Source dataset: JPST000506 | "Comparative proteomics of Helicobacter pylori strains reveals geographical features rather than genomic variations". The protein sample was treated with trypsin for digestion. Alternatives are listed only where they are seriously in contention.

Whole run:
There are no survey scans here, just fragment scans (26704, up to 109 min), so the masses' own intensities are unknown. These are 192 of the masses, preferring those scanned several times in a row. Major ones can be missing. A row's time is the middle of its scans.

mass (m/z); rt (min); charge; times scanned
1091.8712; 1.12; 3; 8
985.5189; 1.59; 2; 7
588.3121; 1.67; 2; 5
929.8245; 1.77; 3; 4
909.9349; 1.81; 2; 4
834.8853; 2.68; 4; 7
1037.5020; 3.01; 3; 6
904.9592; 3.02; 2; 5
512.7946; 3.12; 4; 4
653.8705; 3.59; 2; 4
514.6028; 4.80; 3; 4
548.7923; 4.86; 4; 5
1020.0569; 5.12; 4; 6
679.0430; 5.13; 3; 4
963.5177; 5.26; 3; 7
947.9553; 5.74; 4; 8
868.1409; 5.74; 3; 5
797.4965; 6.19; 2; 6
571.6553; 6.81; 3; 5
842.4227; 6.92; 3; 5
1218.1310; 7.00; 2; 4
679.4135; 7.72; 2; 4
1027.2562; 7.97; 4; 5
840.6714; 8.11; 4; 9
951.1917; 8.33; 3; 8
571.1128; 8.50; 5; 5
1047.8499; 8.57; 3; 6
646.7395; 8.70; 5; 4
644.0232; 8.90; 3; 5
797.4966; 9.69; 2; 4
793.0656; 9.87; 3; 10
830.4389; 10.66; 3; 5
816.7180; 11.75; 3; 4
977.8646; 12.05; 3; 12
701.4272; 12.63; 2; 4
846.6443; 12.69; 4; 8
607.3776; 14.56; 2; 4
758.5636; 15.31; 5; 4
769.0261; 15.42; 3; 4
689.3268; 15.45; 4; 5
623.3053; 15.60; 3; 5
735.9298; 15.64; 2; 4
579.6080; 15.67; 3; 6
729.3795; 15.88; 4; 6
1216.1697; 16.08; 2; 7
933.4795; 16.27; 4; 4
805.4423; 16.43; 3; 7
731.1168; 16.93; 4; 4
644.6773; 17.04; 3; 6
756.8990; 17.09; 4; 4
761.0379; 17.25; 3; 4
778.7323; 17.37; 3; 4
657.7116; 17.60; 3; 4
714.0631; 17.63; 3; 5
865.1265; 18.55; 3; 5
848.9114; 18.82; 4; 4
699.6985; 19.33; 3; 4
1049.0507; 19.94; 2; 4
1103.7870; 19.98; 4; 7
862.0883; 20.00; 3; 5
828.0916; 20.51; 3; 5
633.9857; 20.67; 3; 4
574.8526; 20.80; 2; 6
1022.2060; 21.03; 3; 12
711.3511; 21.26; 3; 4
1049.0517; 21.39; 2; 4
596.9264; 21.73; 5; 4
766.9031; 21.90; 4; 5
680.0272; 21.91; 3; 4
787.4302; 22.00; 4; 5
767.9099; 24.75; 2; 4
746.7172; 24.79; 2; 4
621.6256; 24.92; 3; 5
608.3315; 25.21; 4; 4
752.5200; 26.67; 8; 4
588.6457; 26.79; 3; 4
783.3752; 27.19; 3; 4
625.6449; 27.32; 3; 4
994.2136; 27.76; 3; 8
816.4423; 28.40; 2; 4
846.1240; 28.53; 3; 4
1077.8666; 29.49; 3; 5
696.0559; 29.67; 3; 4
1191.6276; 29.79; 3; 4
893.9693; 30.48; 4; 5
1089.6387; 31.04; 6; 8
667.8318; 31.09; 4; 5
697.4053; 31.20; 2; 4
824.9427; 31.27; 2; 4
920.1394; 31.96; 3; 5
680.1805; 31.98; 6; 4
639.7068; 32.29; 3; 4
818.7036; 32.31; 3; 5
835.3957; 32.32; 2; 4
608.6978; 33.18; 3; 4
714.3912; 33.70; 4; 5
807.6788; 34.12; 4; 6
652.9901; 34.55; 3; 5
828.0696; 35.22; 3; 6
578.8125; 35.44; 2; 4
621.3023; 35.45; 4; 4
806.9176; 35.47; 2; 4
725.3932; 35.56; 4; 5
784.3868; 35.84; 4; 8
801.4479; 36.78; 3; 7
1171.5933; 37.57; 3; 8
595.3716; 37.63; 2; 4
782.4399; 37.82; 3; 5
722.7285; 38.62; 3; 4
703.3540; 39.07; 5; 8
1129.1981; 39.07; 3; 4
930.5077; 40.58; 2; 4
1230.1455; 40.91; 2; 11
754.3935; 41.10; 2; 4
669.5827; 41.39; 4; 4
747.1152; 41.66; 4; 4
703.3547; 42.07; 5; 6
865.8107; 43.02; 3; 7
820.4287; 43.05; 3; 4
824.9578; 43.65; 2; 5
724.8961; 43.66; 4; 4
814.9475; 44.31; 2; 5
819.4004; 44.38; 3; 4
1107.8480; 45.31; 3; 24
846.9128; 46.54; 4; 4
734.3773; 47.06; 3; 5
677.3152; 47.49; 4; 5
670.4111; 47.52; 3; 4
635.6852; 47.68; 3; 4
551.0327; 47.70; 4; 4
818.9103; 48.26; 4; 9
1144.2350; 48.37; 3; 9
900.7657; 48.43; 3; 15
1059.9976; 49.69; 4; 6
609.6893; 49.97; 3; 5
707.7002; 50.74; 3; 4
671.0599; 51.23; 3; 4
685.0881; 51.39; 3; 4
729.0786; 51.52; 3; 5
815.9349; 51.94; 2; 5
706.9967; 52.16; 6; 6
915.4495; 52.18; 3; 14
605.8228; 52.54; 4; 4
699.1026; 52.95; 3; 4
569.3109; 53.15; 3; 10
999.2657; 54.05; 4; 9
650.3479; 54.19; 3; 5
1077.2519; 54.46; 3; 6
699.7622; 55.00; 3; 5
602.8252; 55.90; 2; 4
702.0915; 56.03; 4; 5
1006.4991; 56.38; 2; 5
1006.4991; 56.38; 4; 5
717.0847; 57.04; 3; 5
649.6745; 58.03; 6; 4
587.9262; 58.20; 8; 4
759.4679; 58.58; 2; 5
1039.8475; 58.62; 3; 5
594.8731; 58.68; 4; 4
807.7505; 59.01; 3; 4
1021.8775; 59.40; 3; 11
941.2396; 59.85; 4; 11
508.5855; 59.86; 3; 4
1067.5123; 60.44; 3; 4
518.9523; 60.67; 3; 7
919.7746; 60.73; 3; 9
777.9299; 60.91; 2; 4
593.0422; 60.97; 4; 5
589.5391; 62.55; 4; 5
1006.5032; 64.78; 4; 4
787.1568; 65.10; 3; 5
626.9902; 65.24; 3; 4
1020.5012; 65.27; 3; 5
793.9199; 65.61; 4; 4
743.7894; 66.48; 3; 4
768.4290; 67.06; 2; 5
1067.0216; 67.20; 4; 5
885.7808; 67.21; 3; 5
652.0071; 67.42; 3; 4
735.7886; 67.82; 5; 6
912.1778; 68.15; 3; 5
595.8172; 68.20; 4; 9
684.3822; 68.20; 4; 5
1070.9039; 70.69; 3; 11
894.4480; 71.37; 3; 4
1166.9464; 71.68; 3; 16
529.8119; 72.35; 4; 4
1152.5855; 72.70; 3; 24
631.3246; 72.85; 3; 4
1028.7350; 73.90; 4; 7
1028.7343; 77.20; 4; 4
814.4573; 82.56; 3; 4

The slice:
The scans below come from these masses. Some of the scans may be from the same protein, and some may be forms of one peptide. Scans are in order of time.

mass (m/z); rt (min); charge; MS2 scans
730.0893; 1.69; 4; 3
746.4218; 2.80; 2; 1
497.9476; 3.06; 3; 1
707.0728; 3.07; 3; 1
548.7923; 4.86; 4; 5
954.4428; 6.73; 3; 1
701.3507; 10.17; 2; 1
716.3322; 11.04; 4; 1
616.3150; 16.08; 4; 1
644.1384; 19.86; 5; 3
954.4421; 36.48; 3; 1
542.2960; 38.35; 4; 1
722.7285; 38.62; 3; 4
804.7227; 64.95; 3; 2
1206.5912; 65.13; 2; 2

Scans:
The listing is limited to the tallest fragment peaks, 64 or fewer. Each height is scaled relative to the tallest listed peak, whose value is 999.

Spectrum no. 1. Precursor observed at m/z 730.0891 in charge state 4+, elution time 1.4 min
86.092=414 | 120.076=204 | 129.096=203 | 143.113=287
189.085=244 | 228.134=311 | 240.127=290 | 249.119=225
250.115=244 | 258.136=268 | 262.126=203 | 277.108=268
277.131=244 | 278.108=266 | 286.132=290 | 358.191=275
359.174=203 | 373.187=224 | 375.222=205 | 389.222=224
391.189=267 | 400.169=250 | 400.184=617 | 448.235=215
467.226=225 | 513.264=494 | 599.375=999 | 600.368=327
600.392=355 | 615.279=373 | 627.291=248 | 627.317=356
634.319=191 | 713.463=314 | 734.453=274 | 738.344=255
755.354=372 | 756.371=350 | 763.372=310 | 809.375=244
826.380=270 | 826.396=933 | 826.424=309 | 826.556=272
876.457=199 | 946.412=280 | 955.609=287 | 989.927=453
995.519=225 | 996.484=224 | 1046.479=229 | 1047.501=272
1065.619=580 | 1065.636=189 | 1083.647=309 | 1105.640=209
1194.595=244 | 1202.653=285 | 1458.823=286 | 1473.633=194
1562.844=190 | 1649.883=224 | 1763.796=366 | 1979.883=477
ID: (cam)-IDNLNQALSEAEAC(cam)HFGNLEQMIDK (favoured, 65%); alternatively ID(cam)NLNQALSEAEAC(cam)HFGNLEQMIDK (outside chance, 10%)
Localization is not certain.
Source protein: Cytotoxin associated protein A (cagA, Q14U67), if the peptide is right
Annotation for the leading candidate:
mz,ion
143.113,a1
258.136,a2
286.132,b2
358.191,y3-NH3
373.187,y6-H2O^2
375.222,y3
400.184,b3
513.264,b4
627.317,b5
634.319,y5
738.344,b6-NH3
755.354,b6
763.372,y6
809.375,b7-NH3
826.396,b7
876.457,y7
946.412,y16^2
989.927,y17^2
1046.479,y18^2
1047.501,y9
1194.595,y10
1473.633,y12-H2O

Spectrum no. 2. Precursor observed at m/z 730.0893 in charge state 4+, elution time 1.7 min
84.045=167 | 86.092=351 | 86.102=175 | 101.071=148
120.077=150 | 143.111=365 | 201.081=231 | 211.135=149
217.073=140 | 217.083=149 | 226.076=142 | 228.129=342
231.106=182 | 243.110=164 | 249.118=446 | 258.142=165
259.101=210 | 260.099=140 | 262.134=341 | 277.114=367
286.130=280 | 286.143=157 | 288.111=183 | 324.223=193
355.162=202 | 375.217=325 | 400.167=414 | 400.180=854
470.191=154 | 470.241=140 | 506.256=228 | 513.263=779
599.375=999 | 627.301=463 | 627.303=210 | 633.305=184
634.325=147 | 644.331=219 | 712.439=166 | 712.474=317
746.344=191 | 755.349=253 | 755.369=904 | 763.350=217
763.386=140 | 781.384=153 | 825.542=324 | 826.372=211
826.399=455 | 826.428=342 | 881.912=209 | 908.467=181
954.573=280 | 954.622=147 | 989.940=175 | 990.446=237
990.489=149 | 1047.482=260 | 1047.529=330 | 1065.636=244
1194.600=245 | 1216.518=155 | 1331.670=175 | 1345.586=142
ID: (cam)-IDNLNQALSEAEAC(cam)HFGNLEQMIDK (favoured, 70%)
Source protein: Cytotoxin associated protein A (cagA, Q14U67), if the peptide is right
Annotation:
mz,ion
84.045,immonium E-H2O
101.071,immonium Q
258.142,a2
262.134,y2
286.143,b2
375.217,y3
400.180,b3
470.241,int. NLNQ
506.256,y4
513.263,b4
627.303,b5
634.325,y5
746.344,y12^2
755.369,b6
763.350,y6
826.399,b7
881.912,y15^2
989.940,y17^2
990.446,y17^2 M+1
990.489,y8
1047.529,y9
1194.600,y10
1331.670,y11

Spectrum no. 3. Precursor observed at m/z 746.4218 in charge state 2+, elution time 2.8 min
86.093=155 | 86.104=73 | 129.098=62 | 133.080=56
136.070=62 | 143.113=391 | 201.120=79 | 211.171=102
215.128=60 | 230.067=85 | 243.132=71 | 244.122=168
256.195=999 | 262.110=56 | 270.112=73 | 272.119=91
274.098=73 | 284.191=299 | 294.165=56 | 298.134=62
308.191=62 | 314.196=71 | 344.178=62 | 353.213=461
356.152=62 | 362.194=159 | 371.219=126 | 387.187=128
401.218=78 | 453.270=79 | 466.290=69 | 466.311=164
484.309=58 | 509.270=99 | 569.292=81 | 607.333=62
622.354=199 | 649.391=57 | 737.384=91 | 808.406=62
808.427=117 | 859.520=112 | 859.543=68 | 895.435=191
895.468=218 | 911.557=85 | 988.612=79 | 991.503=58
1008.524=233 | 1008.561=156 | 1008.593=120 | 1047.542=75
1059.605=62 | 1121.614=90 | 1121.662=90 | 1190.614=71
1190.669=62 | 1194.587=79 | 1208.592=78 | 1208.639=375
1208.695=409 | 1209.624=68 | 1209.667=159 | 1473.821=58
ID: (cam)-LISILSADLFNTK (uncertain, 60%)
Source protein: Uncharacterized protein (C2842_07615, A0AAC8N3F4), if the peptide is right
Annotation:
mz,ion
129.098,y1-H2O
143.113,a1
201.120,int. IS
256.195,a2
274.098,int. SAD
284.191,b2
344.178,y3-H2O
353.213,b3-H2O
362.194,y3
371.219,b3
387.187,int. LSAD
466.311,b4-H2O
484.309,b4
509.270,y4
622.354,y5
737.384,y6
808.427,y7
895.468,y8
991.503,y9-NH3
1008.524,y9
1121.614,y10
1190.669,y11-H2O
1208.639,y11
1209.624,y11 M+1

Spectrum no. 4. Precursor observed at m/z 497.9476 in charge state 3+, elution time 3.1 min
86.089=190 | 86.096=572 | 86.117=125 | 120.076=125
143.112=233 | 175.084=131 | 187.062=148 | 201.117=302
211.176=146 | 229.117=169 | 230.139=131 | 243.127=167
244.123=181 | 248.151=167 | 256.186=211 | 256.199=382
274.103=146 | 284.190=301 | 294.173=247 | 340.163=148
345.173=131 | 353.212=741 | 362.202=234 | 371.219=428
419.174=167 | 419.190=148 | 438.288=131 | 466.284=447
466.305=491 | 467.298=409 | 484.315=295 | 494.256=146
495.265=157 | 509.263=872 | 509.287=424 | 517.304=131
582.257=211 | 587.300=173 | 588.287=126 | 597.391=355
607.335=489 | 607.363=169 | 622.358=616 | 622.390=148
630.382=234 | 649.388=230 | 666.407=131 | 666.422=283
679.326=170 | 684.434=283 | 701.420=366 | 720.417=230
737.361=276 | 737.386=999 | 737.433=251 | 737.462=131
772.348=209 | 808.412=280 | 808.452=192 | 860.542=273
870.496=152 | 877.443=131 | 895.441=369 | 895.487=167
ID: (cam)-LISILSADLFNTK (favoured, 70%)
Source protein: Uncharacterized protein (C2842_07615, A0AAC8N3F4), if the peptide is right
Annotation:
mz,ion
86.096,immonium L/I
143.112,a1
201.117,int. IS
229.117,int. DL
248.151,y2
256.199,a2
274.103,int. SAD
284.190,b2
345.173,y3-NH3
353.212,b3-H2O
362.202,y3
371.219,b3
466.305,b4-H2O
484.315,b4
509.263,y4
597.391,b5
622.358,y5
666.422,b6-H2O
684.434,b6
737.386,y6
737.462,b7-H2O
808.412,y7
870.496,b8
877.443,y8-H2O
895.441,y8

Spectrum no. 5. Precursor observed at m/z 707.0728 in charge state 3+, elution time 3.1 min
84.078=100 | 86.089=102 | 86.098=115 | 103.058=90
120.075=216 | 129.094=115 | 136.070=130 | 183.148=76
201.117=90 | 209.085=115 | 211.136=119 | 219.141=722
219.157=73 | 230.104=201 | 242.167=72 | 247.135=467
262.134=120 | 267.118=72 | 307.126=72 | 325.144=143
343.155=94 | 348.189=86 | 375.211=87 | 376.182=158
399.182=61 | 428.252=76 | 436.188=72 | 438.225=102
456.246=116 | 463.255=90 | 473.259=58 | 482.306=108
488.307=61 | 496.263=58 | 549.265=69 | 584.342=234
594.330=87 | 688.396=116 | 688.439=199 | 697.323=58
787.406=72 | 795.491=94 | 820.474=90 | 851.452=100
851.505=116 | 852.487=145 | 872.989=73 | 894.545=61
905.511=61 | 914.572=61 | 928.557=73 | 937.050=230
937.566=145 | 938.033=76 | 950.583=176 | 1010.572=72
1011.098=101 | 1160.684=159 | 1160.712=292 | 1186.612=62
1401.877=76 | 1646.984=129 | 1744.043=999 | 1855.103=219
ID: VFEPGSTIKPIVYSLLLDK (secure, 99%)
Source protein: Cell division protein FstI (BIZ48_02280, A0A1Q9JAI1)
Annotation:
mz,ion
84.078,immonium K-NH3
86.098,immonium L/I
219.157,a2
247.135,b2
262.134,y2
348.189,a3
375.211,y3
376.182,b3
456.246,int. PGSTI
463.255,int. IVYS
488.307,y4
584.342,int. PGSTIK
688.439,y6
795.491,y14^2
851.505,y7
872.989,b16^2
928.557,y17-NH3^2
937.050,y17^2
937.566,y17^2 M+1
950.583,y8
1010.572,y18^2
1160.684,y10
1401.877,y12
1646.984,y15
1744.043,y16
1855.103,y17-H2O

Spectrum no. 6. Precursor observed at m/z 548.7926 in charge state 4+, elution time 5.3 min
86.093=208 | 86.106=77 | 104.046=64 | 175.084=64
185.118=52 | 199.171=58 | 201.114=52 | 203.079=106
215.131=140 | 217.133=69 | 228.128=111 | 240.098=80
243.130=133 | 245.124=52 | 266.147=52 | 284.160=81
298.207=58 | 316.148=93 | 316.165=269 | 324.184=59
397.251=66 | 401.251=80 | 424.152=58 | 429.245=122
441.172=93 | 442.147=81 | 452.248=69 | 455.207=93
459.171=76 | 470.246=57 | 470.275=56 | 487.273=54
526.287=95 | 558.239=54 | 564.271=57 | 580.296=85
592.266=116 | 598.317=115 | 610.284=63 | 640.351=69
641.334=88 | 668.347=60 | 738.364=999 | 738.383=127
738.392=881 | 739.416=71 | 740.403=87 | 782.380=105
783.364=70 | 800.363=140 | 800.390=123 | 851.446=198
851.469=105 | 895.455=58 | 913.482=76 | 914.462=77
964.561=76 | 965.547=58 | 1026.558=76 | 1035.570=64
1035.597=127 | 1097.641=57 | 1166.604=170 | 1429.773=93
ID: ELVQQSDLIMALLPDELHK (secure, 99%)
Source protein: a variant or close relative of Ketol-acid reductoisomerase (NADP(+)) (ilvC, Q9ZMA9)
Annotation:
mz,ion
215.131,a2
243.130,b2
316.148,int. SDL
324.184,b3-H2O
397.251,y3
452.248,b4-H2O
470.275,b4
526.287,y4
580.296,b5-H2O
598.317,b5
640.351,y11^2
641.334,y5
668.347,b6-NH3
738.383,y6
782.380,b7-H2O
783.364,b7-NH3
800.390,b7
851.469,y7
895.455,b8-H2O
913.482,b8
964.561,y8
1026.558,b9
1035.597,y9
1166.604,y10

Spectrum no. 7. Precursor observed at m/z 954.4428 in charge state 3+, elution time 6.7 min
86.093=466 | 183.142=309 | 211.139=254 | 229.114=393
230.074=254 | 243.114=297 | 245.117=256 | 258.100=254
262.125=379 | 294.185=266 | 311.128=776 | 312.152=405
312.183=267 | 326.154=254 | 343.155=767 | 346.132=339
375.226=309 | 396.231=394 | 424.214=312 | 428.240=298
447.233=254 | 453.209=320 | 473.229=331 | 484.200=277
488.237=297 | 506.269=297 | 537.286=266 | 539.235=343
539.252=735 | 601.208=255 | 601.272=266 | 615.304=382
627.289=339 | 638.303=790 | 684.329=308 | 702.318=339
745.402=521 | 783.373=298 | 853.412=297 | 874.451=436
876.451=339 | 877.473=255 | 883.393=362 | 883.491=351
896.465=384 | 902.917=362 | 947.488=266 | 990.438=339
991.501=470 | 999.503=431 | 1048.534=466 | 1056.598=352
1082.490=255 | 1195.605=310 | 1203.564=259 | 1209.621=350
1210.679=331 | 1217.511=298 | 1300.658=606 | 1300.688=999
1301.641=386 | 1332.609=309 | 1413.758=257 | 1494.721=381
ID: IDNLNQALSEAEAC(cam)HFGN(deam)LEQMIDK (probable, 90%); alternatively IDNLNQALSEAEAC(cam)HFGNLEQ(deam)MIDK (outside chance, 5%)
Localization is not certain.
Source protein: Cytotoxin associated protein A (cagA, Q14U67)
Annotation for the leading candidate:
mz,ion
86.093,immonium L/I
229.114,b2
245.117,y2-NH3
343.155,b3
375.226,y3
488.237,y4-H2O
506.269,y4
876.451,y7
990.438,y17^2
991.501,y8
1048.534,y9
1082.490,y19^2
1195.605,y10
1203.564,y21^2
1332.609,y11

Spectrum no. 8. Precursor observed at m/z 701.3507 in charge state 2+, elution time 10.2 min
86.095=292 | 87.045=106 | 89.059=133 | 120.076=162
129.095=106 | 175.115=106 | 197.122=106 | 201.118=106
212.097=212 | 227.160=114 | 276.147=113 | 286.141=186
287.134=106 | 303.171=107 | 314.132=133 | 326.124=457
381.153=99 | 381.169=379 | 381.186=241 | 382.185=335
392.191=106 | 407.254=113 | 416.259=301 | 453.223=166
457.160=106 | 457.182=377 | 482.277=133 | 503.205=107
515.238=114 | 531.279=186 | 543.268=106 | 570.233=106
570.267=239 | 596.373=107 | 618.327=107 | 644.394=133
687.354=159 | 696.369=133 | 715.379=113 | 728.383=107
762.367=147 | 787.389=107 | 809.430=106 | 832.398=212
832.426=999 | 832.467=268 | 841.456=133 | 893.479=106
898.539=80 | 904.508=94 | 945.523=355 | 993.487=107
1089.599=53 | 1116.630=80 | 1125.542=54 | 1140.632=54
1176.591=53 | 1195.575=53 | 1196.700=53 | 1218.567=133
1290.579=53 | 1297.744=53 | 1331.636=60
ID: (pyro)-QVDMLMGLDIQR (secure, 99%)
Source protein: NYN domain-containing protein (F7218_07025, A0A0L0PCN7)
Annotation:
mz,ion
86.095,immonium L/I
175.115,y1
286.141,y2-NH3
303.171,y2
326.124,b3
416.259,y3
457.182,b4
531.279,y4
570.267,b5
644.394,y5
832.426,y7
945.523,y8

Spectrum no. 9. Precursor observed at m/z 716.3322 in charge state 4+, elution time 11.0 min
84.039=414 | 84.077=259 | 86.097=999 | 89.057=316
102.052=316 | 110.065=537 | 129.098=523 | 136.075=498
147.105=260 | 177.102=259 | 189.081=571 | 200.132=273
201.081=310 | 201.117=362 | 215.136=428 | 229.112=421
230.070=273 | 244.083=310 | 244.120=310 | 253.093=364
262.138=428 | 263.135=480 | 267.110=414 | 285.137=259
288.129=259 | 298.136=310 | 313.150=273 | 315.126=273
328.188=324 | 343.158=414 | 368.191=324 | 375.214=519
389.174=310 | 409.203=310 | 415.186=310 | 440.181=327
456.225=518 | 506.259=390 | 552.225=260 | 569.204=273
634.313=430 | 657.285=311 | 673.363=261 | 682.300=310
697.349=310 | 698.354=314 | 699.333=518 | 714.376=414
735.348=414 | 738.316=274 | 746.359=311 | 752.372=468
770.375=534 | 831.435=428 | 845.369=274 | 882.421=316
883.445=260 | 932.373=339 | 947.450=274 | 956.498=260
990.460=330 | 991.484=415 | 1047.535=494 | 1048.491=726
ID: IDNLN(deam)QALSEAEAC(cam)HFGNLEQMIDK selected as M+1 (uncertain, 50%); alternatively IDNLNQ(deam)ALSEAEAC(cam)HFGNLEQMIDK selected as M+1 (outside chance, 30%)
Source protein: Cytotoxin associated protein A (cagA, Q14U67), if the peptide is right
Annotation for the leading candidate:
mz,ion
84.077,immonium K-NH3
86.097,immonium L/I
102.052,immonium E
129.098,y1-H2O
201.117,a2
229.112,b2
244.120,y2-H2O
262.138,y2
315.126,int. N(deam)QA
343.158,b3
375.214,y3
456.225,b4
506.259,y4
634.313,y5
682.300,b6-NH3
699.333,b6
746.359,y12^2
752.372,b7-H2O
770.375,b7
883.445,b8
990.460,y8
1047.535,y9

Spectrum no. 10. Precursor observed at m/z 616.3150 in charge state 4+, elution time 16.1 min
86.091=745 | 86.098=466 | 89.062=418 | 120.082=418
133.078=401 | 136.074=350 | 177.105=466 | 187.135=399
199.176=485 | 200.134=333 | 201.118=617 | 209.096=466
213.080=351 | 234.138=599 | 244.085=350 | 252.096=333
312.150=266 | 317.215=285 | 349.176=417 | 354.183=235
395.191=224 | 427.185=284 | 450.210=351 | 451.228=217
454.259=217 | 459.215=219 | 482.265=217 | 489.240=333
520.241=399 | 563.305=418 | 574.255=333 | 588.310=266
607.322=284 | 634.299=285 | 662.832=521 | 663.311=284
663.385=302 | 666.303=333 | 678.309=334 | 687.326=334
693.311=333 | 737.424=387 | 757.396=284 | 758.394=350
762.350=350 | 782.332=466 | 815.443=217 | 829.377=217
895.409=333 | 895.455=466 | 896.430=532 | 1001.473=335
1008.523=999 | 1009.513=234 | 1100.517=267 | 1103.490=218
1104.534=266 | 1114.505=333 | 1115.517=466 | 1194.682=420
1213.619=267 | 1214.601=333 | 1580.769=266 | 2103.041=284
ID: AHPDVFN(deam)LLLQVLDEGHLTDSK (secure, 98%)
Source protein: Chaperone protein ClpB (clpB, P71404)
Annotation:
mz,ion
86.098,immonium L/I
120.082,immonium F
209.096,b2
234.138,y2
312.150,int. PDV
349.176,y3
450.210,y4
459.215,int. PDVF
520.241,b5
563.305,y5
574.255,int. PDVFN(deam)
607.322,y11^2
662.832,y12-NH3^2
687.326,int. PDVFN(deam)L
757.396,y7
782.332,b7
895.409,b8
1001.473,y9
1008.523,b9
1009.513,b9 M+1
1104.534,b10-NH3
1114.505,y10
1213.619,y11

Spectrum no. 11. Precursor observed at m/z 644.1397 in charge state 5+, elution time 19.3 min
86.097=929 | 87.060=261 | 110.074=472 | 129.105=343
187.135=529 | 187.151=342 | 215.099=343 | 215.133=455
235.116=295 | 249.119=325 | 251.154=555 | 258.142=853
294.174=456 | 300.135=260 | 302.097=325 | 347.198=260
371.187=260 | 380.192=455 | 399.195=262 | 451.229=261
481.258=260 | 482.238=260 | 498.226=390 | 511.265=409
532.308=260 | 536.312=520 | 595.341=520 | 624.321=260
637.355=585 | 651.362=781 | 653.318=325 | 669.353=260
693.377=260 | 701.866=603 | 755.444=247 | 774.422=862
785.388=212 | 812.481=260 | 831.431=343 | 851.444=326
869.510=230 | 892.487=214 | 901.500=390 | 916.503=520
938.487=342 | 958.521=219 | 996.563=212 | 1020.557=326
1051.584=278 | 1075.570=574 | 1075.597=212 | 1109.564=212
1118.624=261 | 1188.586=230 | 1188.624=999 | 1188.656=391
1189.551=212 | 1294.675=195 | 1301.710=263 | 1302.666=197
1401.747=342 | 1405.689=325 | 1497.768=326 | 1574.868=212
ID: IHEILEREPAIVDGELTLDDAIHTIEFK (probable, 85%)
Source protein: ABC transporter permease (B0X56_03955, A0ABD6QX55)
Annotation:
mz,ion
86.097,immonium L/I
110.074,immonium H
129.105,y1-H2O
251.154,b2
294.174,y2
302.097,int. DGE
380.192,b3
536.312,y4
637.355,y5
651.362,b11^2
693.377,y12-NH3^2
701.866,y12^2
774.422,y6
851.444,b15^2
869.510,y7-H2O
958.521,y8
1020.557,b8
1188.586,y10
1188.624,b10
1301.710,b11
1497.768,b13-H2O

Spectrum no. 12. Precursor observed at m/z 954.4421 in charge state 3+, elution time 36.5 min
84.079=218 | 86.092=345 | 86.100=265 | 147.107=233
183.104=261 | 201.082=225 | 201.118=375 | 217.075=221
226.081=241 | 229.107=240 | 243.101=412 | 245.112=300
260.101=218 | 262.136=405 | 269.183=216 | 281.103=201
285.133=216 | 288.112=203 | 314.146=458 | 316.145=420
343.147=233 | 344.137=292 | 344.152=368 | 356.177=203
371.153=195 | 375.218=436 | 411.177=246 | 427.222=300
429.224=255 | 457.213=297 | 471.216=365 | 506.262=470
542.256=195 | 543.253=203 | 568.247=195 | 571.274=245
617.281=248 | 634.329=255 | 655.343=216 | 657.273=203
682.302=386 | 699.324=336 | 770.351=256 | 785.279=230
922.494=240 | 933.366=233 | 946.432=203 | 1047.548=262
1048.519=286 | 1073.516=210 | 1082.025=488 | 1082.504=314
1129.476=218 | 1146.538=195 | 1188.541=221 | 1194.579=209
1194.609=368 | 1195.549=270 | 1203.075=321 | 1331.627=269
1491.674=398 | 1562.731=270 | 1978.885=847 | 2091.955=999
ID: IDN(deam)LNQALSEAEAC(cam)HFGNLEQMIDK (probable, 95%)
Source protein: Cytotoxin associated protein A (cagA, Q14U67)
Annotation:
mz,ion
84.079,immonium K-NH3
86.100,a1
201.118,a2
245.112,y2-NH3
262.136,y2
285.133,int. HF
314.146,int. NQA
316.145,a3
344.152,b3
375.218,y3
457.213,b4
471.216,int. N(deam)LNQ
506.262,y4
571.274,b5
617.281,y5-NH3
634.329,y5
682.302,b6-NH3
699.324,b6
770.351,b7
946.432,y16^2
1047.548,y9
1073.516,y19-NH3^2
1082.025,y19^2
1082.504,b10-NH3
1194.579,y10
1203.075,y21^2
1331.627,y11
1491.674,y12
1562.731,y13
1978.885,y17
2091.955,y18

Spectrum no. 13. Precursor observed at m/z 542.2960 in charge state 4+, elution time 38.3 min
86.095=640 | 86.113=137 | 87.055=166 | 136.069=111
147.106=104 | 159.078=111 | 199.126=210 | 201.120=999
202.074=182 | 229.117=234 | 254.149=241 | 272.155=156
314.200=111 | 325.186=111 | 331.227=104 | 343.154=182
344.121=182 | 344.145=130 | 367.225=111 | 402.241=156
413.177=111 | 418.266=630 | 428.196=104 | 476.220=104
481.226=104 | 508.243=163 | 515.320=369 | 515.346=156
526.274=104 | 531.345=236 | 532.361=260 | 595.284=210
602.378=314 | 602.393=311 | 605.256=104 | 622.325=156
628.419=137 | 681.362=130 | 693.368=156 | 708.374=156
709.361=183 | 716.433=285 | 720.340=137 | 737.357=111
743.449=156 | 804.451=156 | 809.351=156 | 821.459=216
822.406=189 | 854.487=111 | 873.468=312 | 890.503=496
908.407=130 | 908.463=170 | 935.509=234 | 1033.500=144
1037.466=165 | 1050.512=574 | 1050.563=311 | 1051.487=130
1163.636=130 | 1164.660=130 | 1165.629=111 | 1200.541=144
ID: DLNLSGHIAEILSSNAISALK (secure, 99%)
Source protein: tRNA hydroxylation protein P (trhP, P56113)
Annotation:
mz,ion
86.095,immonium L/I
87.055,immonium N
159.078,int. SA
201.120,a2
229.117,b2
254.149,int. AIS-H2O
272.155,int. AIS
314.200,y3-NH3
331.227,y3
343.154,b3
402.241,y8^2
418.266,y4
531.345,y5
602.393,y6
709.361,a7
716.433,y7
720.340,b7-NH3
737.357,b7
873.468,y9-NH3
890.503,y9
1033.500,b10-NH3
1050.512,b10
1163.636,b11

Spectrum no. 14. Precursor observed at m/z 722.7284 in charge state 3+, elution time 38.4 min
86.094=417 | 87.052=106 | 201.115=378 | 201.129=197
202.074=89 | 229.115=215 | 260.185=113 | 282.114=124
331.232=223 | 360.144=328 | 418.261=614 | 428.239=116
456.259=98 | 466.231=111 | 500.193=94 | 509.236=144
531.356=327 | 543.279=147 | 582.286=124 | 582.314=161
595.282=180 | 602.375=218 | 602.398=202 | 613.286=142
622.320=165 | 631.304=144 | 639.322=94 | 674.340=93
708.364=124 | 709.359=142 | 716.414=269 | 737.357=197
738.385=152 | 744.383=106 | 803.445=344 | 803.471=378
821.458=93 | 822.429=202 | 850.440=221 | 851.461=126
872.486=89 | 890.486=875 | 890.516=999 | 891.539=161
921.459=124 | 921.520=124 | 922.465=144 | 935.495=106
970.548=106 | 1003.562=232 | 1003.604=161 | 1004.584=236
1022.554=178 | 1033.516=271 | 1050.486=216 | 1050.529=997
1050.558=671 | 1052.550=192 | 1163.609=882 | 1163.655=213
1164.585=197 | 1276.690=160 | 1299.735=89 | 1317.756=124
Same neutral mass as scan 13, at another charge and at about the same time. Shared peaks include scan 13's b2, b7, b10, y3, y4, y5, y6 and y9.
ID: DLNLSGHIAEILSSNAISALK (secure, 99%)
Source protein: tRNA hydroxylation protein P (trhP, P56113)
Annotation:
mz,ion
86.094,immonium L/I
201.129,a2
229.115,b2
331.232,y3
418.261,y4
456.259,b4
531.356,y5
543.279,b5
582.286,b6-H2O
582.314,b11^2
602.398,y6
709.359,a7
716.414,y7
737.357,b7
803.445,y16-H2O^2
803.471,y8
850.440,b8
872.486,y9-H2O
890.486,y9
921.459,b9
922.465,b9 M+1
1003.562,y10
1033.516,b10-NH3
1050.529,b10
1163.609,b11
1276.690,b12
1299.735,y13-NH3

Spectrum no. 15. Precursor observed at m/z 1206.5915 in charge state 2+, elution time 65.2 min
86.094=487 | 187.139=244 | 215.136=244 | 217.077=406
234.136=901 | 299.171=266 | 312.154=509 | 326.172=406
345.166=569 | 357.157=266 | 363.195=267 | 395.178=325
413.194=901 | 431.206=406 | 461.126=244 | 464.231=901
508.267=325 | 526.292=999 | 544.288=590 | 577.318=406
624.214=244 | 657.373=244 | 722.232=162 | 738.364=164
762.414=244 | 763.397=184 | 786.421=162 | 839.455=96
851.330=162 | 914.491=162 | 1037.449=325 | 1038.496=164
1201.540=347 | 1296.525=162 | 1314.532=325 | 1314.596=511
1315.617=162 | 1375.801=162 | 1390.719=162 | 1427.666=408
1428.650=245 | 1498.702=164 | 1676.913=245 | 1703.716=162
ID: DTITLLEQAINYC(cam)DNAITESK (uncertain, 55%); alternatively DTLTLLEQAINYC(cam)DNAITESK (uncertain, 40%)
Mass alone cannot separate the I and L versions.
Source protein: DNA polymerase III subunit gamma/tau (dnaX, A0A2A6XF05)
Annotation for the leading candidate:
mz,ion
86.094,immonium L/I
187.139,int. TI-CO
215.136,int. TI
217.077,b2
234.136,y2
299.171,int. AIN
312.154,b3-H2O
345.166,y3-H2O
363.195,y3
413.194,b4-H2O
431.206,b4
464.231,y4
526.292,b5-H2O
544.288,b5
577.318,y5
657.373,b6
762.414,y7
786.421,b7
914.491,b8
1037.449,y9
1296.525,y11-H2O
1314.532,y11
1427.666,y12
1428.650,y12 M+1
1498.702,y13

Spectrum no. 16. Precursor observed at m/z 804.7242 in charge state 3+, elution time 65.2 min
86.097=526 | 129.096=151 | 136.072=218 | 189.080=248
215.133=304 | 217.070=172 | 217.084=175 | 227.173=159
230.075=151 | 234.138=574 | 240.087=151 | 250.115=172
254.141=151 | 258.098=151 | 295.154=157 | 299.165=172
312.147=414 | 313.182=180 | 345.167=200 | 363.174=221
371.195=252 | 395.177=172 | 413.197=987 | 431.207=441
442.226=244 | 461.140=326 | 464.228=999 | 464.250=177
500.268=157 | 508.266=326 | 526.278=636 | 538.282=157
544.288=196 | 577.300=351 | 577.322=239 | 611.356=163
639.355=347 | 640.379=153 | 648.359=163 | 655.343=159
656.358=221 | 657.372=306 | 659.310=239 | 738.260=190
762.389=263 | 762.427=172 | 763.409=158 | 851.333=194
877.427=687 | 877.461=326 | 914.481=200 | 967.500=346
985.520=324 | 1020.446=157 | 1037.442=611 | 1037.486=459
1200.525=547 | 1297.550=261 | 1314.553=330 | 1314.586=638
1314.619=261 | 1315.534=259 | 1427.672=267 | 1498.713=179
ID: DTITLLEQAINYC(cam)DNAITESK (uncertain, 55%); alternatively DTLTLLEQAINYC(cam)DNAITESK (uncertain, 40%)
Mass alone cannot separate the I and L versions.
Source protein: DNA polymerase III subunit gamma/tau (dnaX, A0A2A6XF05)
Annotation for the leading candidate:
mz,ion
86.097,immonium L/I
136.072,immonium Y
189.080,a2
217.084,b2
227.173,int. LL
230.075,int. DN
234.138,y2
299.165,int. AIN
312.147,b3-H2O
313.182,int. QAI
345.167,y3-H2O
363.174,y3
371.195,int. LEQ
413.197,b4-H2O
431.207,b4
442.226,int. LEQA
461.140,int. C(cam)DNA
464.228,y4
526.278,b5-H2O
544.288,b5
577.322,y5
639.355,b6-H2O
648.359,y6
657.372,b6
762.389,y7
877.427,y8
914.481,b8
967.500,b9-H2O
985.520,b9
1020.446,y9-NH3
1037.442,y9
1200.525,y10
1297.550,y11-NH3
1314.553,y11
1315.534,y11 M+1
1427.672,y12
1498.713,y13

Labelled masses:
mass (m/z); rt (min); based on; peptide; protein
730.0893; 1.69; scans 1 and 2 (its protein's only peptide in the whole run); (cam)-IDNLNQALSEAEAC(cam)HFGNLEQMIDK (uncertain); cagA, if the peptide is right (rests on one peptide)
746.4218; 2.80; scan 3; (cam)-LISILSADLFNTK (uncertain); Uncharacterized protein (A0AAC8N3F4), if the peptide is right
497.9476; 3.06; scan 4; (cam)-LISILSADLFNTK (uncertain); Uncharacterized protein (A0AAC8N3F4), if the peptide is right
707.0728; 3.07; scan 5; VFEPGSTIKPIVYSLLLDK; Cell division protein FstI (A0A1Q9JAI1)
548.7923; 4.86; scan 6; ELVQQSDLIMALLPDELHK; a variant or close relative of ilvC
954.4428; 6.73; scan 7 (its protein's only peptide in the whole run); IDNLNQALSEAEAC(cam)HFGN(deam)LEQMIDK (site uncertain); cagA (rests on one peptide)
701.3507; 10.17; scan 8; (pyro)-QVDMLMGLDIQR; NYN domain-containing protein (A0A0L0PCN7)
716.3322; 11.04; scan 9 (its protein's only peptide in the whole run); IDNLN(deam)QALSEAEAC(cam)HFGNLEQMIDK selected as M+1 (uncertain); cagA, if the peptide is right (rests on one peptide)
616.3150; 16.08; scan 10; AHPDVFN(deam)LLLQVLDEGHLTDSK; clpB
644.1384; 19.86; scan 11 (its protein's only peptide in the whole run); IHEILEREPAIVDGELTLDDAIHTIEFK; ABC transporter permease (A0ABD6QX55) (rests on one peptide)
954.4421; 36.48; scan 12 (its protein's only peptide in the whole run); IDN(deam)LNQALSEAEAC(cam)HFGNLEQMIDK; cagA (rests on one peptide)
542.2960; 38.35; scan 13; DLNLSGHIAEILSSNAISALK; trhP
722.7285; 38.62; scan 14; DLNLSGHIAEILSSNAISALK; trhP
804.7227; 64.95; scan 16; DTITLLEQAINYC(cam)DNAITESK (I or L uncertain); dnaX
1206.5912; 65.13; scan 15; DTITLLEQAINYC(cam)DNAITESK (I or L uncertain); dnaX